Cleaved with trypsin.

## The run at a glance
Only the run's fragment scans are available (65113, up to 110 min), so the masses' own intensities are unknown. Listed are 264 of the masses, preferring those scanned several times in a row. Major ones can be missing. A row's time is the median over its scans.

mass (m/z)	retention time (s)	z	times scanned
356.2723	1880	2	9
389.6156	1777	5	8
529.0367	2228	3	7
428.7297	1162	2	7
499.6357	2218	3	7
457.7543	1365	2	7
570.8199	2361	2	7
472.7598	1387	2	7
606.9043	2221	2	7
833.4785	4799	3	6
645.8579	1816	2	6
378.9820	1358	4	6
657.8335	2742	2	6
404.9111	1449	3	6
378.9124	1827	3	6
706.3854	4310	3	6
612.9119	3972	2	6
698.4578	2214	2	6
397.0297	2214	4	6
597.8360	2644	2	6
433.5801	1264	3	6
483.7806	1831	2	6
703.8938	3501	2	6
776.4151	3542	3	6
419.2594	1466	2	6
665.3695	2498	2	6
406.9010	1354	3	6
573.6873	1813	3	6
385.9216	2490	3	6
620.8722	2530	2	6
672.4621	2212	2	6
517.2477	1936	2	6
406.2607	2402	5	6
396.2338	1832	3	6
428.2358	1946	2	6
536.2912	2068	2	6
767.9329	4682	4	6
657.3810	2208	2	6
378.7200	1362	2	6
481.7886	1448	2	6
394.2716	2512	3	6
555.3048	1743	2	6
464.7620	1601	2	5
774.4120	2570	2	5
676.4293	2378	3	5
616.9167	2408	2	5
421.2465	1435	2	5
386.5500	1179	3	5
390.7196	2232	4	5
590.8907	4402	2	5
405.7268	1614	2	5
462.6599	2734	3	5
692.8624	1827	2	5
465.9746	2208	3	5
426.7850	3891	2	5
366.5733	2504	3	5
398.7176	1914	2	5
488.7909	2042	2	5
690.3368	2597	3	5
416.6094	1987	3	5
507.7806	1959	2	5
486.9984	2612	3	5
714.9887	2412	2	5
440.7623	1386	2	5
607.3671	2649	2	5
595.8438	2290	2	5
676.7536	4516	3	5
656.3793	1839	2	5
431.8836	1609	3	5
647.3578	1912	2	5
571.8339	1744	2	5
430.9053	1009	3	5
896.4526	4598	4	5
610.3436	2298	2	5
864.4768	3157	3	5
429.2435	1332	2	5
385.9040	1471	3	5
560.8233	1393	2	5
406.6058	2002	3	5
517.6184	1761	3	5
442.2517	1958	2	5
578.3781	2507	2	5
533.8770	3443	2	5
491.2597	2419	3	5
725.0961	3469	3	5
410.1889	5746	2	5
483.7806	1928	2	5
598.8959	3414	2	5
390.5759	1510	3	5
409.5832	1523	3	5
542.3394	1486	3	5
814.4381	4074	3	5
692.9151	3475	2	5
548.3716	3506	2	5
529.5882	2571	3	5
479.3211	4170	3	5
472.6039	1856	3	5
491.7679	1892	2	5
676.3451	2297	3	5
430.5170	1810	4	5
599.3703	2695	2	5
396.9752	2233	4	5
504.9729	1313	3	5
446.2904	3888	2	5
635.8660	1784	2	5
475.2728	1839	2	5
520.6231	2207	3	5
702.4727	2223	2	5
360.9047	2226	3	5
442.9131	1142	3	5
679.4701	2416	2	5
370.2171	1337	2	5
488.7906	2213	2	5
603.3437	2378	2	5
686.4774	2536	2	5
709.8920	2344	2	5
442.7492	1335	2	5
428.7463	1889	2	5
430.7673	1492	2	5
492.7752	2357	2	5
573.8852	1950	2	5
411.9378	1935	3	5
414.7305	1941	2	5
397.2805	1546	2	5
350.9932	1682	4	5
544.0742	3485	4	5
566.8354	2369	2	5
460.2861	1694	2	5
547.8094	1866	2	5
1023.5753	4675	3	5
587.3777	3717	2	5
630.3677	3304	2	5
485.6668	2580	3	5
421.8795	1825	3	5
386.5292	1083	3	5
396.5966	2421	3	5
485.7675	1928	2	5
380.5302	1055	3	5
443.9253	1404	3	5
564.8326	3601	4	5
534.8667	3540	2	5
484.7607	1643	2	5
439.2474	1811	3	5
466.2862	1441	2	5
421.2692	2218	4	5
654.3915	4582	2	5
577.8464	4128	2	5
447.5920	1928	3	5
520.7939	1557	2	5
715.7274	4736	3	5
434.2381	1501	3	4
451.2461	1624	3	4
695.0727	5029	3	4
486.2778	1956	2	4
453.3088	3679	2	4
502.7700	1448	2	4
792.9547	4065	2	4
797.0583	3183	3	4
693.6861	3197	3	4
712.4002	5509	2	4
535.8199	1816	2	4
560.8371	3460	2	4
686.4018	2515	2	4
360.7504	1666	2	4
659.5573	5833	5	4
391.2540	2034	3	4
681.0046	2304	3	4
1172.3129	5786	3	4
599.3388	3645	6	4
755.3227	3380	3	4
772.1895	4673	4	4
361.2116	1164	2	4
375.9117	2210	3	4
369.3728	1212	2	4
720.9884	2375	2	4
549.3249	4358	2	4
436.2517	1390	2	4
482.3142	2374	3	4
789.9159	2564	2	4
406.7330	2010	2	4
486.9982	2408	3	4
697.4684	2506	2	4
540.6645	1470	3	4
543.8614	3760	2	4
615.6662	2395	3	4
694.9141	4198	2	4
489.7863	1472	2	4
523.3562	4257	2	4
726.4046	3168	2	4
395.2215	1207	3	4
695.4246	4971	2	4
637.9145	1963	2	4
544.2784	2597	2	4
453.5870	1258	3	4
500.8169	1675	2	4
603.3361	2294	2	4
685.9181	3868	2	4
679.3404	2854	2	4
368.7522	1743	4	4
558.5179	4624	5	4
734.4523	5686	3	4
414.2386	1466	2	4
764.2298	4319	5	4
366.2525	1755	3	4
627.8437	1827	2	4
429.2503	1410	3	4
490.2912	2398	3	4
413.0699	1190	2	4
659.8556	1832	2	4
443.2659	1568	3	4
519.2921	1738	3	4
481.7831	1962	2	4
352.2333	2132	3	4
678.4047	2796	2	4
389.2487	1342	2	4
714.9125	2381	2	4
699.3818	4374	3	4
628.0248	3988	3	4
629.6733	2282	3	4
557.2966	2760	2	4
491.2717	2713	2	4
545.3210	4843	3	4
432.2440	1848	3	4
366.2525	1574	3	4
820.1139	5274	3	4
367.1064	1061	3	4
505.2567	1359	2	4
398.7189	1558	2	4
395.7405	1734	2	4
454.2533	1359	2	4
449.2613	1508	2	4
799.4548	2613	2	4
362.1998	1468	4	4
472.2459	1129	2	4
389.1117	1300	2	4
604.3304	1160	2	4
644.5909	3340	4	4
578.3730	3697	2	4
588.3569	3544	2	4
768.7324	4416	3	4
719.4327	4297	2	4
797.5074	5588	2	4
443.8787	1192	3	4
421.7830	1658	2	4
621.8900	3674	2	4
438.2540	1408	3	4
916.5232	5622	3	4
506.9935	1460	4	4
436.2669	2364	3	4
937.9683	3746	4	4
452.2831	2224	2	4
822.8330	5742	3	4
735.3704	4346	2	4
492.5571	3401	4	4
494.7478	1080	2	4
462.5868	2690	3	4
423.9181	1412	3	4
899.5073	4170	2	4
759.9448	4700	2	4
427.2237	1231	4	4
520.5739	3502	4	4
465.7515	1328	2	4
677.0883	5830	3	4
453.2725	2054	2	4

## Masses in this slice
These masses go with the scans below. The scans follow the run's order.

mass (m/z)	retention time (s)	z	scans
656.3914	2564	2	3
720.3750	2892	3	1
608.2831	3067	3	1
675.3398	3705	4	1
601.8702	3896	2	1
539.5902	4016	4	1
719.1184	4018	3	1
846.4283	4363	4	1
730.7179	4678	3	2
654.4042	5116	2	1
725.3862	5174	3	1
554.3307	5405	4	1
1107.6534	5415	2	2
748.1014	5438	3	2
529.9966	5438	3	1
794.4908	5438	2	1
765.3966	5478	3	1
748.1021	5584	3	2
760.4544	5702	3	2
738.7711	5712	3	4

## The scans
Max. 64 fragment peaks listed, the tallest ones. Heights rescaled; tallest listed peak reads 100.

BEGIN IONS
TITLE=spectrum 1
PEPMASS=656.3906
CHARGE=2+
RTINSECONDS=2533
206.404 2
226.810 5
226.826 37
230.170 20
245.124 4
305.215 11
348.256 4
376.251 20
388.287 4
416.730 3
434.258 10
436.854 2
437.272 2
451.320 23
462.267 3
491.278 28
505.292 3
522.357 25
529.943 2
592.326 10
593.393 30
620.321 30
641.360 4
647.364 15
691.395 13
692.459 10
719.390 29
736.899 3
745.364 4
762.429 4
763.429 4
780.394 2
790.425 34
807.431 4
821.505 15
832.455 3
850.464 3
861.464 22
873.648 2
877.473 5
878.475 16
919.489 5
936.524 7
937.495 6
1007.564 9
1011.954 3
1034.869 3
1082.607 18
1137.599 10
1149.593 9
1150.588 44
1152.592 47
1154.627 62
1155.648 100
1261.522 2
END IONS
Suggested sequence: (+304.21)-ADEVAAK(+304.21), very strong, 99%
Peak assignments: 305.215 = tag ion, 348.256 = a1, 376.251 = b1, 451.320 = y1, 491.278 = b2, 522.357 = y2, 592.326 = a3, 593.393 = y3, 620.321 = b3, 692.459 = y4, 719.390 = b4, 790.425 = b5, 821.505 = y5, 861.464 = b6, 936.524 = y6
Probably mixed in: (+304.21)-EASVASSISR (2+), giving 462.267 = y4, 505.292 = b2, 691.395 = b4, 762.429 = b5, 877.473 = y9

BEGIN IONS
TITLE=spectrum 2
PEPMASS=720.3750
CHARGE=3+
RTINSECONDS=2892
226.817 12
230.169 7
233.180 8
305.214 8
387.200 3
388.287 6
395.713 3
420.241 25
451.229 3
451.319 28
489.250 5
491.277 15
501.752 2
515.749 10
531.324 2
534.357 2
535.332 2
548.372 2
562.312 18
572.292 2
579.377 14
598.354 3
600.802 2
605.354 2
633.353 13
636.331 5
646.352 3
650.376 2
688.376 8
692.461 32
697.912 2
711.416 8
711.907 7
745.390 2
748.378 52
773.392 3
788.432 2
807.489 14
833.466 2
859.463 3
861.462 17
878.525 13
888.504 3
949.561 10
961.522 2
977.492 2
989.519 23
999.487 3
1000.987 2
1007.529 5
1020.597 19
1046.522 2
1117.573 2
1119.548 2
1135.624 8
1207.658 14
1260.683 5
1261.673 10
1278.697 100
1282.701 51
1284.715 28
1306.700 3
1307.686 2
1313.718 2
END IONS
Suggested sequence: (+304.21)-EMAHQELGMEVM(+15.99)K(+304.21) picked at isotope +2, moderate, 65%; else (+304.21)-EMAHQELGM(+15.99)EVMK(+304.21) picked at isotope +2, very weak, 10%
The site of the modification is ambiguous.
Peak assignments for the leading candidate: 305.214 = tag ion, 387.200 = b4^2, 451.229 = b5^2, 451.319 = y1, 515.749 = b6^2, 534.357 = y2-CH4SO, 572.292 = b7^2, 598.354 = y2, 600.802 = b8^2, 636.331 = b3, 773.392 = b4

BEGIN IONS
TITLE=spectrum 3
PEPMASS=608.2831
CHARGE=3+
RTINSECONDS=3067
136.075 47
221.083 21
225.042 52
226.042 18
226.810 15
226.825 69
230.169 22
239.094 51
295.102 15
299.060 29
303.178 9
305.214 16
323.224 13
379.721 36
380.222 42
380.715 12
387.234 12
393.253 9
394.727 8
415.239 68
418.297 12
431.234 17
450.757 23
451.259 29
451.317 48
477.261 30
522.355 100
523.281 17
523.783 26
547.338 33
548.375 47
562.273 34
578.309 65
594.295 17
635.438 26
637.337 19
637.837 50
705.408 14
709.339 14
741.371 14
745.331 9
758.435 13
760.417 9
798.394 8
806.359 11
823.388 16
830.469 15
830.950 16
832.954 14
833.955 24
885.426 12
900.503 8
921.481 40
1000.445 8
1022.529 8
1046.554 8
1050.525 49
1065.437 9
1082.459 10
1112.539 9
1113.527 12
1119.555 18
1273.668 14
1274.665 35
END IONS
Suggested sequence: (+304.21)-GDTYGSDNFMQQR, very strong, 99%
Peak assignments: 136.075 = imm Y, 303.178 = y2, 305.214 = tag ion, 431.234 = y3, 477.261 = b2, 562.273 = y4, 578.309 = b3, 709.339 = y5, 741.371 = b4, 798.394 = b5, 806.359 = y6-NH3, 823.388 = y6, 885.426 = b6, 1000.445 = b7, 1065.437 = y9-NH3, 1082.459 = y9

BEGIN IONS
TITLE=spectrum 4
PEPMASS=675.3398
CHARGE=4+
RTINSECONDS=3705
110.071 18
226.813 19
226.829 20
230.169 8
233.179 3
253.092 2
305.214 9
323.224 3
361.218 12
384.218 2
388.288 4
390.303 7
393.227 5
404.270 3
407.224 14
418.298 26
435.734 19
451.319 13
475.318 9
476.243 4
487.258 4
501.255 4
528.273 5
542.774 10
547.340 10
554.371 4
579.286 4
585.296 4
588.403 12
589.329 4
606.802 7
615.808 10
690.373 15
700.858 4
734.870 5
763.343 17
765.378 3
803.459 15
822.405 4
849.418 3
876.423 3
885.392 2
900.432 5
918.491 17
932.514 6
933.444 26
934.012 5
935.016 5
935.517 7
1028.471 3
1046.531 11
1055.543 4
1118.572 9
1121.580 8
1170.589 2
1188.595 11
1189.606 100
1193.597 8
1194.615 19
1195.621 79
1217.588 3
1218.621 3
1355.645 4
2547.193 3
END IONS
Suggested sequence: (+304.21)-LEEHGMTQLGENHDITLDVSR, very strong, 99%
Peak assignments: 110.071 = imm H, 305.214 = tag ion, 361.218 = y3, 390.303 = a1, 393.227 = y7-H2O^2, 407.224 = b4^2, 418.298 = b1, 435.734 = b5^2, 476.243 = y4, 501.255 = b6^2, 528.273 = y9^2, 542.774 = b7-H2O^2, 547.340 = b2, 585.296 = y10^2, 589.329 = y5, 606.802 = b8-H2O^2, 615.808 = b8^2, 690.373 = y6, 700.858 = b10^2, 734.870 = y13^2, 765.378 = b11^2, 803.459 = y7, 822.405 = b12^2, 849.418 = y15^2, 918.491 = y8, 1055.543 = y9, 1355.645 = y12

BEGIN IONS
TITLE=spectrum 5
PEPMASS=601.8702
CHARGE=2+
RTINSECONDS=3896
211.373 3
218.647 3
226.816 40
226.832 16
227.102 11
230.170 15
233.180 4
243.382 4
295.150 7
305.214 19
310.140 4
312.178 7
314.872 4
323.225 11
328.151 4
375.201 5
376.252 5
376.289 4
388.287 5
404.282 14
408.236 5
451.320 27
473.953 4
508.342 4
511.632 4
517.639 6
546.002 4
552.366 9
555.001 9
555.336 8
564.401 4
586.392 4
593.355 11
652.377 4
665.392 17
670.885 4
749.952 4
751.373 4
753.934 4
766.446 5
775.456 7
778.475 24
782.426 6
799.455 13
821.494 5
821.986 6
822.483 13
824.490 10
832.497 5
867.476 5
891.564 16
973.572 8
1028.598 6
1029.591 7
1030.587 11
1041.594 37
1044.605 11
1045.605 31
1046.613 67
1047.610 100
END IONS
Suggested sequence: (+304.21)-VFNIIHR, strong, 95%
Peak assignments: 295.150 = y2-NH3, 305.214 = tag ion, 312.178 = y2, 376.289 = a1, 404.282 = b1, 408.236 = y3-NH3, 593.355 = precursor-NH3^2, 665.392 = b3, 778.475 = b4, 782.426 = y6-NH3, 799.455 = y6, 891.564 = b5

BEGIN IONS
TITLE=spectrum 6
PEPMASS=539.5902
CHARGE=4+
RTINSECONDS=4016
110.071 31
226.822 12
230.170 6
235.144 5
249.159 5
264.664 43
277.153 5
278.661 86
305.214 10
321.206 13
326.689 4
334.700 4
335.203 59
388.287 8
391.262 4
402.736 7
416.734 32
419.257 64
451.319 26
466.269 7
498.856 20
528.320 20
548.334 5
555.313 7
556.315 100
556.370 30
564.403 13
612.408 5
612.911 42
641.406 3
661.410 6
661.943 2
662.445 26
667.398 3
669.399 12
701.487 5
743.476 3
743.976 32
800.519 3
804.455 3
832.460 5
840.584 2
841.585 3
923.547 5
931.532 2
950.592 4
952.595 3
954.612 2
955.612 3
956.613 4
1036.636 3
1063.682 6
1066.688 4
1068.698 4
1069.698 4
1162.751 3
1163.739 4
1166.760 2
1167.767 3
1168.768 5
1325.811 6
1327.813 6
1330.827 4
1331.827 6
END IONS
Suggested sequence: (+304.21)-NHLYVIDK(+304.21)LK(+304.21), very strong, 99%
Peak assignments: 110.071 = imm H, 249.159 = int. LY-CO, 277.153 = int. LY, 278.661 = b2^2, 305.214 = tag ion, 326.689 = b3-NH3^2, 335.203 = b3^2, 391.262 = a1, 416.734 = b4^2, 419.257 = b1, 451.319 = y1, 466.269 = b5^2, 498.856 = y3^2, 528.320 = a2, 548.334 = int. DK(+304.21), 556.315 = b2, 556.370 = y4^2, 564.403 = y2, 612.911 = y5^2, 641.406 = a3, 662.445 = y6^2, 669.399 = b3, 743.976 = y7^2, 800.519 = y8^2, 832.460 = b4, 931.532 = b5

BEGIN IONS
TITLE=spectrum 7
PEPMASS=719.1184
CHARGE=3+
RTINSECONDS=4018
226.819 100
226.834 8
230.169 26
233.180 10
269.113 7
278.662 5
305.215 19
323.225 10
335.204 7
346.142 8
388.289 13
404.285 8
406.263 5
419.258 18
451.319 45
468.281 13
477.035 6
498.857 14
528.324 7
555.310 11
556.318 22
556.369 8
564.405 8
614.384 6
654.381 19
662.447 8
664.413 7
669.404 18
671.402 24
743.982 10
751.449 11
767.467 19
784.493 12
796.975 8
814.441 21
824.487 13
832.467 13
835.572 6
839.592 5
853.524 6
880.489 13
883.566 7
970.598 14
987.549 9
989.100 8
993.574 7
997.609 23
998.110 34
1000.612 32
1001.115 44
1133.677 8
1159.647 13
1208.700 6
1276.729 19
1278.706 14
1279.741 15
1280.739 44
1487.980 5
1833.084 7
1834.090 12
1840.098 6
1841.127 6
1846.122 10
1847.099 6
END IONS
Same neutral mass as scan 6, at another charge and at about the same time. Shared peaks include scan 6's b3^2, b4, y1, y2, y3^2, y4^2, y6^2 and y7^2.
Suggested sequence: (+304.21)-NHLYVIDK(+304.21)LK(+304.21), very strong, 99%
Peak assignments: 278.662 = b2^2, 305.215 = tag ion, 335.204 = b3^2, 419.258 = b1, 451.319 = y1, 498.857 = y3^2, 528.324 = a2, 556.318 = b2, 556.369 = y4^2, 564.405 = y2, 662.447 = y6^2, 669.404 = b3, 743.982 = y7^2, 832.467 = b4, 1159.647 = b7

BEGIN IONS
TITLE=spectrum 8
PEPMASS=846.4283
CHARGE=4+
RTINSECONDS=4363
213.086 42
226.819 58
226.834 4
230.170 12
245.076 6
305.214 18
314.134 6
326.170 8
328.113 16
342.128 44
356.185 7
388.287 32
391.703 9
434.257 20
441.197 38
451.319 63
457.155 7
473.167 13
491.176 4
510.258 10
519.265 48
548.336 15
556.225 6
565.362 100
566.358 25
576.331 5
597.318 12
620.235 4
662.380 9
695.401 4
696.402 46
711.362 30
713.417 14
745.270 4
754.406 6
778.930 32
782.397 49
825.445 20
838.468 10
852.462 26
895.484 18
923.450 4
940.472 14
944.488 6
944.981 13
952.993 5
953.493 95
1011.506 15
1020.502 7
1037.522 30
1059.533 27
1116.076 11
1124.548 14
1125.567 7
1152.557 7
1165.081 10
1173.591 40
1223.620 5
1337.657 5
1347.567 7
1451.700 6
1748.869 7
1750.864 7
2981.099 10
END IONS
Suggested sequence: (+304.21)-EYNAINDK(+304.21)FSDPDLDPDEMNK(+304.21), very strong, 99%
Peak assignments: 213.086 = int. DP, 245.076 = int. DE, 305.214 = tag ion, 326.170 = int. PDL, 328.113 = int. DPD, 342.128 = int. PDE, 434.257 = b1, 441.197 = int. DPDL, 451.319 = y1, 457.155 = int. DPDE, 473.167 = int. PDEM, 510.258 = y6-H2O^2, 519.265 = y6^2, 548.336 = y2-NH3, 565.362 = y2, 597.318 = b2, 662.380 = int. NDK(+304.21), 695.401 = int. DK(+304.21)F, 696.402 = y3, 711.362 = b3, 754.406 = a4, 778.930 = b8^2, 782.397 = b4, 825.445 = y4, 852.462 = b9^2, 895.484 = b5, 923.450 = y5-NH3, 940.472 = y5, 944.488 = b11-H2O^2, 944.981 = b11-NH3^2, 953.493 = b11^2, 1020.502 = y6-NH3, 1037.522 = y6, 1059.533 = b13^2, 1116.076 = b14^2, 1124.548 = b7, 1152.557 = y7, 1165.081 = b15-NH3^2, 1173.591 = b15^2

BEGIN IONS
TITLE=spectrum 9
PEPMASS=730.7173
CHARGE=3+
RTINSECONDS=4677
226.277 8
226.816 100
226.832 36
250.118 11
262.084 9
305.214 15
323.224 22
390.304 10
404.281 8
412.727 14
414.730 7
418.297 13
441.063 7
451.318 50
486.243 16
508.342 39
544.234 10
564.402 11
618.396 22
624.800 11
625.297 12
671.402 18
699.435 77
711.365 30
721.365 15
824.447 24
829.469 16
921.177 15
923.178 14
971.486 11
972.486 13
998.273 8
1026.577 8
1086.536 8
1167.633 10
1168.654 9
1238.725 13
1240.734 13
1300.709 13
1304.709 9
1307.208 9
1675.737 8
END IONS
Suggested sequence: (+304.21)-YQDLM(+15.99)NYLGTYGK(+304.21), very strong, 99%
Peak assignments: 305.214 = tag ion, 451.318 = y1, 508.342 = y2, 671.402 = y3, 711.365 = b3, 824.447 = b4, 829.469 = y5, 971.486 = b5, 972.486 = b5 isotope

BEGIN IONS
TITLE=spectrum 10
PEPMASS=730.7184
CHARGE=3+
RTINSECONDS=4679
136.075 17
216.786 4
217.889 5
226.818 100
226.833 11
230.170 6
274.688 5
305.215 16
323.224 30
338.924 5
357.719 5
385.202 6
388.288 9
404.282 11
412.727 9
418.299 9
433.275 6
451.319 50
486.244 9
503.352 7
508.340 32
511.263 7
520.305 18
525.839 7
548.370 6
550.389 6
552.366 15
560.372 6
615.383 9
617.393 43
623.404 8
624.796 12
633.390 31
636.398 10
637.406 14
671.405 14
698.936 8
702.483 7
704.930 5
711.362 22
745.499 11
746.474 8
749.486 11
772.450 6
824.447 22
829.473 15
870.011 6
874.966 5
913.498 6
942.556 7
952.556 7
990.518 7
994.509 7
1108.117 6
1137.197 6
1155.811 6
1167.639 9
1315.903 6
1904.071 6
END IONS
Same precursor as scan 9 and at about the same time. Recurring here: that scan's b3, b4, y1, y2, y3 and y5.
Suggested sequence: (+304.21)-YQDLM(+15.99)NYLGTYGK(+304.21), very strong, 99%
Peak assignments: 136.075 = imm Y, 305.215 = tag ion, 451.319 = y1, 508.340 = y2, 671.405 = y3, 711.362 = b3, 772.450 = y4, 824.447 = b4, 829.473 = y5, 942.556 = y6

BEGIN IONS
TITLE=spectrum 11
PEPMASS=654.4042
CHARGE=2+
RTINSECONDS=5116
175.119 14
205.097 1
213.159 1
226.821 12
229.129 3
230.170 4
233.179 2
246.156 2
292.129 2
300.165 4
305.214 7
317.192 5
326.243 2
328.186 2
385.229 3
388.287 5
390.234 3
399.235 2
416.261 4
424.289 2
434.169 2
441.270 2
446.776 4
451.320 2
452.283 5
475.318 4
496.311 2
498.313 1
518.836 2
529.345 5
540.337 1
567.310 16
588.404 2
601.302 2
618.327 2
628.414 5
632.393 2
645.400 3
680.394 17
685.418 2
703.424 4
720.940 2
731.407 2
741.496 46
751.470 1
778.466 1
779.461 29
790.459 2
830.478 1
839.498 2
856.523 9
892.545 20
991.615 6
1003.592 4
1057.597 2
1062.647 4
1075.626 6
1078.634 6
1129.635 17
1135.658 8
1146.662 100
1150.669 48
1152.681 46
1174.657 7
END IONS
Suggested sequence: (+304.21)-FDLVLVAAR, very strong, 99%
Peak assignments: 175.119 = y1, 229.129 = y2-NH3, 246.156 = y2, 300.165 = y3-NH3, 305.214 = tag ion, 317.192 = y3, 326.243 = int. LVL, 328.186 = int. DLV, 399.235 = y4-NH3, 416.261 = y4, 424.289 = a1, 441.270 = int. DLVL, 452.283 = b1, 529.345 = y5, 567.310 = b2, 628.414 = y6, 645.400 = precursor-H2O^2, 680.394 = b3, 741.496 = y7, 751.470 = a4, 779.461 = b4, 839.498 = y8-NH3, 856.523 = y8, 892.545 = b5, 991.615 = b6, 1062.647 = b7

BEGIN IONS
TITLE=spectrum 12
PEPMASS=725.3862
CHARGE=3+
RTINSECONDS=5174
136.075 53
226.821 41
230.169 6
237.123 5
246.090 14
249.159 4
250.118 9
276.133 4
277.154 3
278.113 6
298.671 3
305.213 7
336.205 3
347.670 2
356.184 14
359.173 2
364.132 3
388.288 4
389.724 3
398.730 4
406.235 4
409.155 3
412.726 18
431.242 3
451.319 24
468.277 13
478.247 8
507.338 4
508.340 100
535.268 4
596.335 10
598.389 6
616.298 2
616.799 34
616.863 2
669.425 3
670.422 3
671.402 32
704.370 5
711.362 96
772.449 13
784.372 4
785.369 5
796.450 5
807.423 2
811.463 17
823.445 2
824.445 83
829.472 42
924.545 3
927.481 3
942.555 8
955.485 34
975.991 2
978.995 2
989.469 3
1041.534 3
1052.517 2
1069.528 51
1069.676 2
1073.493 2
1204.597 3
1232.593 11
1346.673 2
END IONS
Compared with scan 9, this peptide measures about 15.99 Da lighter. Recurring here: that scan's b3, b4, y1, y2, y3 and y5. Moved by the same mass: scan 9's b5 to 955.485.
Suggested sequence: (+304.21)-YQDLMNYLGTYGK(+304.21), very strong, 99%
Peak assignments: 136.075 = imm Y, 246.090 = int. MN, 249.159 = int. YL-CO, 250.118 = int. NY-CO, 277.154 = int. YL, 278.113 = int. NY, 305.213 = tag ion, 336.205 = y3^2, 359.173 = int. LMN, 406.235 = y5-H2O^2, 409.155 = int. MNY, 451.319 = y1, 468.277 = b1, 508.340 = y2, 596.335 = b2, 671.402 = y3, 711.362 = b3, 772.449 = y4, 796.450 = a4, 807.423 = b4-NH3, 811.463 = y5-H2O, 824.445 = b4, 829.472 = y5, 924.545 = y6-H2O, 942.555 = y6, 955.485 = b5, 1041.534 = a6, 1069.528 = b6, 1204.597 = a7, 1232.593 = b7

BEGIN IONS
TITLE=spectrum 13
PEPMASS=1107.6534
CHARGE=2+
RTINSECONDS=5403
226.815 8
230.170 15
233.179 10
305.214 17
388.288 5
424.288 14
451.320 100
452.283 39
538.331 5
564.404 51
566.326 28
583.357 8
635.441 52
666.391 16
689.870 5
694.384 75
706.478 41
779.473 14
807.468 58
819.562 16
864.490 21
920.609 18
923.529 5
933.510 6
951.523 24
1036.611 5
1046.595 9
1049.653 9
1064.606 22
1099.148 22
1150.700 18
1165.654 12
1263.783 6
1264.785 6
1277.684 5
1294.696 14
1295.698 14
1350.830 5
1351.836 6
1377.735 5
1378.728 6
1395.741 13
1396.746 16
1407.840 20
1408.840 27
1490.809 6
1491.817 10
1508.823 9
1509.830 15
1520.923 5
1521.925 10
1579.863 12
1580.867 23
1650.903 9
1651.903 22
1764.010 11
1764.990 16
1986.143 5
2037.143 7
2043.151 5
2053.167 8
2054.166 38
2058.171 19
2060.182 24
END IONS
Suggested sequence: (+304.21)-FNQIGSLTETLAAIK(+304.21), very strong, 99%
Peak assignments: 305.214 = tag ion, 424.288 = a1, 451.320 = y1, 452.283 = b1, 538.331 = a2, 564.404 = y2, 566.326 = b2, 635.441 = y3, 666.391 = a3, 694.384 = b3, 706.478 = y4, 779.473 = a4, 807.468 = b4, 819.562 = y5, 864.490 = b5, 920.609 = y6, 923.529 = a6, 933.510 = b6-H2O, 951.523 = b6, 1036.611 = a7, 1046.595 = b7-H2O, 1049.653 = y7, 1064.606 = b7, 1099.148 = precursor-NH3^2, 1150.700 = y8, 1165.654 = b8, 1263.783 = y9, 1264.785 = y9 isotope, 1294.696 = b9, 1295.698 = b9 isotope, 1377.735 = b10-H2O, 1378.728 = b10-NH3, 1395.741 = b10, 1396.746 = b10 isotope, 1407.840 = y11, 1408.840 = y11 isotope, 1490.809 = b11-H2O, 1491.817 = b11-H2O isotope, 1508.823 = b11, 1509.830 = b11 isotope, 1520.923 = y12, 1579.863 = b12, 1650.903 = b13

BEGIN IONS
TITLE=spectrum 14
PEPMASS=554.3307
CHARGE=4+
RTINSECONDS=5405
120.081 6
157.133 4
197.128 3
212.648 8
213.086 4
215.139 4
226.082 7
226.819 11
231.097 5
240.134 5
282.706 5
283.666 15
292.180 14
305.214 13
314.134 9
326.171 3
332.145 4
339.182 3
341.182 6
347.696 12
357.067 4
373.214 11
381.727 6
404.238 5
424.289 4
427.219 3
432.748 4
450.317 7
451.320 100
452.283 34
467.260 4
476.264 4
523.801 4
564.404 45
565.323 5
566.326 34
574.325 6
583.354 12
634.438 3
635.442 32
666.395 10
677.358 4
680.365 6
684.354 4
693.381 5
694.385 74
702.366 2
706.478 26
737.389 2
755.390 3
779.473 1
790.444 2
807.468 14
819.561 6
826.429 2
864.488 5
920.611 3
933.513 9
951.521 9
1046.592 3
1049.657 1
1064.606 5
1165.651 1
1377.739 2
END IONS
Same neutral mass as scan 13, in a different charge state and at about the same time. The peaks in common include that scan's b8, y1, y2, y3, y4, y5, y6 and y7.
Suggested sequence: (+304.21)-FNQIGSLTETLAAIK(+304.21), very strong, 99%
Peak assignments: 120.081 = imm F, 197.128 = int. LT-H2O, 213.086 = int. TE-H2O, 215.139 = int. LT, 231.097 = int. TE, 282.706 = y2^2, 305.214 = tag ion, 314.134 = int. TET-H2O, 332.145 = int. TET, 424.289 = a1, 451.320 = y1, 452.283 = b1, 564.404 = y2, 566.326 = b2, 635.442 = y3, 666.395 = a3, 677.358 = b3-NH3, 694.385 = b3, 706.478 = y4, 779.473 = a4, 790.444 = b4-NH3, 807.468 = b4, 819.561 = y5, 864.488 = b5, 920.611 = y6, 933.513 = b6-H2O, 951.521 = b6, 1046.592 = b7-H2O, 1049.657 = y7, 1064.606 = b7, 1165.651 = b8, 1377.739 = b10-H2O

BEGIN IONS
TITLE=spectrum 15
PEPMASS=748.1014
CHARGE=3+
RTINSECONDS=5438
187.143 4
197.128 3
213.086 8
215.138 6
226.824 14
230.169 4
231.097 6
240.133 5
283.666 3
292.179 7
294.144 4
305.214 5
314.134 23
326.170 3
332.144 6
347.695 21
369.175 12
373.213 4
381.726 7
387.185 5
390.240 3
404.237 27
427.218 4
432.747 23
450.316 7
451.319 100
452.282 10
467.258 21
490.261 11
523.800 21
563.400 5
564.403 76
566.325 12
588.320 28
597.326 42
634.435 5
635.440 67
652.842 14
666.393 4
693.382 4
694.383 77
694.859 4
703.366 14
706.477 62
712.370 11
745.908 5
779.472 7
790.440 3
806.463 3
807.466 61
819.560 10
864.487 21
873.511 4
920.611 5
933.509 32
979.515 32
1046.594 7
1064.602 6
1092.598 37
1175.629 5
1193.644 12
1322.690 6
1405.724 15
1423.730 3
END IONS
Relative to scan 14, this peptide measures about 27.99 Da heavier. The peaks in common include scan 14's b4, b5, y1, y2, y3, y4, y5 and y6. Shifted by that mass: scan 14's b6 to 979.515, b7 to 1092.598, b8 to 1193.644.
Suggested sequence: (+304.21)-FNQIGS(+27.99)LTETLAAIK(+304.21), moderate, 75%; else (+304.21)-FNQIGSLT(+27.99)ETLAAIK(+304.21), very weak, 15%
The site of the modification is ambiguous.
Peak assignments for the leading candidate: 187.143 = int. LT-CO, 197.128 = int. LT-H2O, 213.086 = int. TE-H2O, 215.138 = int. LT, 231.097 = int. TE, 305.214 = tag ion, 314.134 = int. TET-H2O, 332.144 = int. TET, 387.185 = int. GS(+27.99)LT, 451.319 = y1, 452.282 = b1, 564.403 = y2, 566.325 = b2, 635.440 = y3, 666.393 = a3, 694.383 = b3, 706.477 = y4, 779.472 = a4, 790.440 = b4-NH3, 807.466 = b4, 819.560 = y5, 864.487 = b5, 920.611 = y6, 979.515 = b6, 1064.602 = a7, 1092.598 = b7, 1175.629 = b8-H2O, 1193.644 = b8, 1322.690 = b9, 1405.724 = b10-H2O, 1423.730 = b10

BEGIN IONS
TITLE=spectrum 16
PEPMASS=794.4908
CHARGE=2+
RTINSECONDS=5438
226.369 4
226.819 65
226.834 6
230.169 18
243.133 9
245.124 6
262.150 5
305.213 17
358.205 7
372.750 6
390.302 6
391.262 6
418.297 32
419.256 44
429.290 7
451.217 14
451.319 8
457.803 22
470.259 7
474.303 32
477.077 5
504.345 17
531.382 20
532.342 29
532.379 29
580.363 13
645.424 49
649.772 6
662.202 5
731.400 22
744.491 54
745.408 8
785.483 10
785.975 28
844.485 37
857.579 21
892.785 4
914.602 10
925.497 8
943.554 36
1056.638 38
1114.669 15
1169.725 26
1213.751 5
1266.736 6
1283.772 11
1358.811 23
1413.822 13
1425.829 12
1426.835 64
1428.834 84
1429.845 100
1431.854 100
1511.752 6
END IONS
Suggested sequence: (+304.21)-NILVIGAEVLSR, very strong, 99%
Peak assignments: 245.124 = y2-NH3, 262.150 = y2, 305.213 = tag ion, 358.205 = y3-NH3, 391.262 = a1, 419.256 = b1, 474.303 = y4, 504.345 = a2, 532.342 = b2, 645.424 = b3, 731.400 = y7, 744.491 = b4, 785.483 = precursor-H2O^2, 785.975 = precursor-NH3^2, 844.485 = y8, 857.579 = b5, 914.602 = b6, 943.554 = y9, 1056.638 = y10, 1114.669 = b8, 1169.725 = y11, 1213.751 = b9

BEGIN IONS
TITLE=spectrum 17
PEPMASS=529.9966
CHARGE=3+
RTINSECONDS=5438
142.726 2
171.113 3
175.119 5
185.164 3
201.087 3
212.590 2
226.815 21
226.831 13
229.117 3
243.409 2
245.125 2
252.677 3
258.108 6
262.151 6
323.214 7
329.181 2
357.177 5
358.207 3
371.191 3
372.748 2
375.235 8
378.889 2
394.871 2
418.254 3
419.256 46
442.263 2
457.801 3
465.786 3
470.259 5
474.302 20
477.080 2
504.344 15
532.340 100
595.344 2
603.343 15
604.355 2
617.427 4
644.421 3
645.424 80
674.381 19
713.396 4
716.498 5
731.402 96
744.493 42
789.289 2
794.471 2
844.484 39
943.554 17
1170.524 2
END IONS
Same neutral mass as scan 16, at another charge and at about the same time. Shared peaks include scan 16's b2, b3, b4, y2, y4, y7, y8 and y9.
Suggested sequence: (+304.21)-NILVIGAEVLSR, very strong, 99%
Peak assignments: 171.113 = int. IG, 175.119 = y1, 201.087 = int. AE, 229.117 = int. EV, 245.125 = y2-NH3, 258.108 = int. GAE, 262.151 = y2, 329.181 = y6-NH3^2, 357.177 = int. GAEV, 358.207 = y3-NH3, 371.191 = int. IGAE, 375.235 = y3, 419.256 = b1, 474.302 = y4, 504.344 = a2, 532.340 = b2, 603.343 = y5, 617.427 = a3, 645.424 = b3, 674.381 = y6, 713.396 = y7-H2O, 716.498 = a4, 731.402 = y7, 744.493 = b4, 844.484 = y8, 943.554 = y9

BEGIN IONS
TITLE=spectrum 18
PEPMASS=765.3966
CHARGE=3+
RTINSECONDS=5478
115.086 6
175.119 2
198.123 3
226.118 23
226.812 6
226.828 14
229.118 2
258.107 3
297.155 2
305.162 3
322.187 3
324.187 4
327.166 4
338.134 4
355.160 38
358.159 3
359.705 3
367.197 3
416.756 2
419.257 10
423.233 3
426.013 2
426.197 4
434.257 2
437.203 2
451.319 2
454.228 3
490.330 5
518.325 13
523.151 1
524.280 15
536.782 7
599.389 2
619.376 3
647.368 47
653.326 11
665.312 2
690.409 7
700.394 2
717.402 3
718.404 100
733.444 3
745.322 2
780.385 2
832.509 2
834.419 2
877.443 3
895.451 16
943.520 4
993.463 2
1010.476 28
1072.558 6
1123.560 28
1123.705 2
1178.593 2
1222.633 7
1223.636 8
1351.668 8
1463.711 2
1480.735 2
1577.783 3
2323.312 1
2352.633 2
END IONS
Suggested sequence: (+304.21)-NVEAPQEVIDELETTFR, very strong, 99%
Peak assignments: 175.119 = y1, 198.123 = int. PQ-CO, 226.118 = int. PQ, 229.118 = int. VE, 258.107 = int. QE, 297.155 = int. APQ, 305.162 = y2-NH3, 322.187 = y2, 327.166 = y5^2, 355.160 = int. PQE, 358.159 = int. IDE, 419.257 = b1, 423.233 = y3, 426.197 = int. EAPQ, 454.228 = int. PQEV, 490.330 = a2, 518.325 = b2, 524.280 = y4, 619.376 = a3, 647.368 = b3, 653.326 = y5, 690.409 = a4, 700.394 = b4-H2O, 718.404 = b4, 780.385 = y13-NH3^2, 877.443 = y7-H2O, 895.451 = y7, 943.520 = b6, 1010.476 = y8, 1072.558 = b7, 1123.560 = y9, 1222.633 = y10, 1223.636 = y10 isotope, 1351.668 = y11

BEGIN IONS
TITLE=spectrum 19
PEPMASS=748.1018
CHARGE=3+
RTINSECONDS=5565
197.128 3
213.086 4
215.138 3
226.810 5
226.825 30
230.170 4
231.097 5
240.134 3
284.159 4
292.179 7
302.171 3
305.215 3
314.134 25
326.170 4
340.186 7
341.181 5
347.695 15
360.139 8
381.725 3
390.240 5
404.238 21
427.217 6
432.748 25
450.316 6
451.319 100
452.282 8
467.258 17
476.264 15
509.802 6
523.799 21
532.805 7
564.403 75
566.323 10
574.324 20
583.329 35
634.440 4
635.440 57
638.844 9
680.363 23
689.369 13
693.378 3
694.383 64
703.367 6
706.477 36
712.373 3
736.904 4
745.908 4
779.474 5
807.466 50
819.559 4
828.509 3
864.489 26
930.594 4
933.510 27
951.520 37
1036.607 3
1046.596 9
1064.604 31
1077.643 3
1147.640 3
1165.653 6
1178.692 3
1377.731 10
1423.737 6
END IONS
Compared with scan 14, the neutral mass is about 27.99 Da heavier. The peaks in common include scan 14's b6, b7, b8, y1, y2, y3, y4 and y5. Moved by the same mass: that scan's y7 to 1077.643.
Suggested sequence: (+304.21)-FNQIGSLTET(+27.99)LAAIK(+304.21), strong, 90%
Peak assignments: 197.128 = int. LT-H2O, 213.086 = int. TE-H2O, 215.138 = int. LT, 231.097 = int. TE, 284.159 = int. SLT-H2O, 302.171 = int. SLT, 305.215 = tag ion, 360.139 = int. TET(+27.99), 451.319 = y1, 452.282 = b1, 564.403 = y2, 566.323 = b2, 635.440 = y3, 694.383 = b3, 706.477 = y4, 779.474 = a4, 807.466 = b4, 819.559 = y5, 864.489 = b5, 930.594 = y6-H2O, 933.510 = b6-H2O, 951.520 = b6, 1036.607 = a7, 1046.596 = b7-H2O, 1064.604 = b7, 1077.643 = y7, 1147.640 = b8-H2O, 1165.653 = b8, 1178.692 = y8, 1423.737 = b10

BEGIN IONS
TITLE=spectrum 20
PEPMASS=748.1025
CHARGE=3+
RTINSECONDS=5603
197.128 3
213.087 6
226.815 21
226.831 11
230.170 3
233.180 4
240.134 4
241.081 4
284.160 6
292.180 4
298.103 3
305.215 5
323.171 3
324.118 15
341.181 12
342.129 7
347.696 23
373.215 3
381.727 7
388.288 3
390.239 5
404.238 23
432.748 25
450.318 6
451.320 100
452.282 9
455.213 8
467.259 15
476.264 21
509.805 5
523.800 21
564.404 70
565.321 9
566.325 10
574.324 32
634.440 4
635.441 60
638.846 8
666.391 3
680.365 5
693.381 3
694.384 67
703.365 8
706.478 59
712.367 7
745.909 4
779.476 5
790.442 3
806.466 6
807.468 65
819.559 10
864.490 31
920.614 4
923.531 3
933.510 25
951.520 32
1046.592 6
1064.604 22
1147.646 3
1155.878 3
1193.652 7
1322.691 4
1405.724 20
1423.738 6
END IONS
The same precursor as scan 19. A modification may sit on another residue here, which would move the fragments between the two sites. Shared peaks include that scan's b6, b7, b10, y1, y2, y3, y4 and y5.
Suggested sequence: (+304.21)-FNQIGSLT(+27.99)ETLAAIK(+304.21), strong, 90%
Peak assignments: 305.215 = tag ion, 451.320 = y1, 452.282 = b1, 564.404 = y2, 566.325 = b2, 635.441 = y3, 666.391 = a3, 694.384 = b3, 706.478 = y4, 779.476 = a4, 790.442 = b4-NH3, 807.468 = b4, 819.559 = y5, 864.490 = b5, 920.614 = y6, 923.531 = a6, 933.510 = b6-H2O, 951.520 = b6, 1046.592 = b7-H2O, 1064.604 = b7, 1193.652 = b8, 1322.691 = b9, 1405.724 = b10-H2O, 1423.738 = b10

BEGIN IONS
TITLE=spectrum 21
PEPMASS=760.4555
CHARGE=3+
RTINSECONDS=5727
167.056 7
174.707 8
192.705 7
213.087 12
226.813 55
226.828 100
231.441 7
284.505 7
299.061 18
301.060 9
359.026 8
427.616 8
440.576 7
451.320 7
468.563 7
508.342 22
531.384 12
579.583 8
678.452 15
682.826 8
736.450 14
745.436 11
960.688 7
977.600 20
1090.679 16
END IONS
Suggested sequence: none found

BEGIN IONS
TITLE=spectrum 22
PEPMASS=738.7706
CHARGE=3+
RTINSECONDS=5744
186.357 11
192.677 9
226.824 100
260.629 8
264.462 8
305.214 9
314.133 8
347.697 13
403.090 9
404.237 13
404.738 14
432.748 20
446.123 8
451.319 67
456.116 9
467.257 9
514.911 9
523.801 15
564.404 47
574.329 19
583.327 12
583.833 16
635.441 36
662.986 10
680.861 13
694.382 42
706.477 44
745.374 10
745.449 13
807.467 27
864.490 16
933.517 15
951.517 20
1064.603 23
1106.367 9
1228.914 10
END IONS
The same neutral mass as scan 13, at another charge, but 6 min later. Shared peaks include that scan's b4, b5, b6, b7, y1, y2, y3 and y4.
Suggested sequence: (+304.21)-FNQIGSLTETLAAIK(+304.21), very strong, 99%
Peak assignments: 305.214 = tag ion, 451.319 = y1, 564.404 = y2, 635.441 = y3, 694.382 = b3, 706.477 = y4, 807.467 = b4, 864.490 = b5, 933.517 = b6-H2O, 951.517 = b6, 1064.603 = b7

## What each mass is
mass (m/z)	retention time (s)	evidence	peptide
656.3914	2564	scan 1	(+304.21)-ADEVAAK(+304.21)
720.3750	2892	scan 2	(+304.21)-EMAHQELGMEVM(+15.99)K(+304.21) picked at isotope +2 (uncertain)
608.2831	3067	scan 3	(+304.21)-GDTYGSDNFMQQR
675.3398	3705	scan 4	(+304.21)-LEEHGMTQLGENHDITLDVSR
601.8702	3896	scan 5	(+304.21)-VFNIIHR
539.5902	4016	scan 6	(+304.21)-NHLYVIDK(+304.21)LK(+304.21)
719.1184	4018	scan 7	(+304.21)-NHLYVIDK(+304.21)LK(+304.21)
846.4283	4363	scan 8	(+304.21)-EYNAINDK(+304.21)FSDPDLDPDEMNK(+304.21)
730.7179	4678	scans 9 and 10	(+304.21)-YQDLM(+15.99)NYLGTYGK(+304.21)
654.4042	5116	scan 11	(+304.21)-FDLVLVAAR
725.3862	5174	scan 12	(+304.21)-YQDLMNYLGTYGK(+304.21)
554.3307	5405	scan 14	(+304.21)-FNQIGSLTETLAAIK(+304.21)
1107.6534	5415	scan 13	(+304.21)-FNQIGSLTETLAAIK(+304.21)
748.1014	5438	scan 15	(+304.21)-FNQIGS(+27.99)LTETLAAIK(+304.21) (site uncertain)
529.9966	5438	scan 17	(+304.21)-NILVIGAEVLSR
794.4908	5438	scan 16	(+304.21)-NILVIGAEVLSR
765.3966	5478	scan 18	(+304.21)-NVEAPQEVIDELETTFR
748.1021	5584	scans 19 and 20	(+304.21)-FNQIGSLTET(+27.99)LAAIK(+304.21)
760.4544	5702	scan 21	unknown
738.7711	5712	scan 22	(+304.21)-FNQIGSLTETLAAIK(+304.21)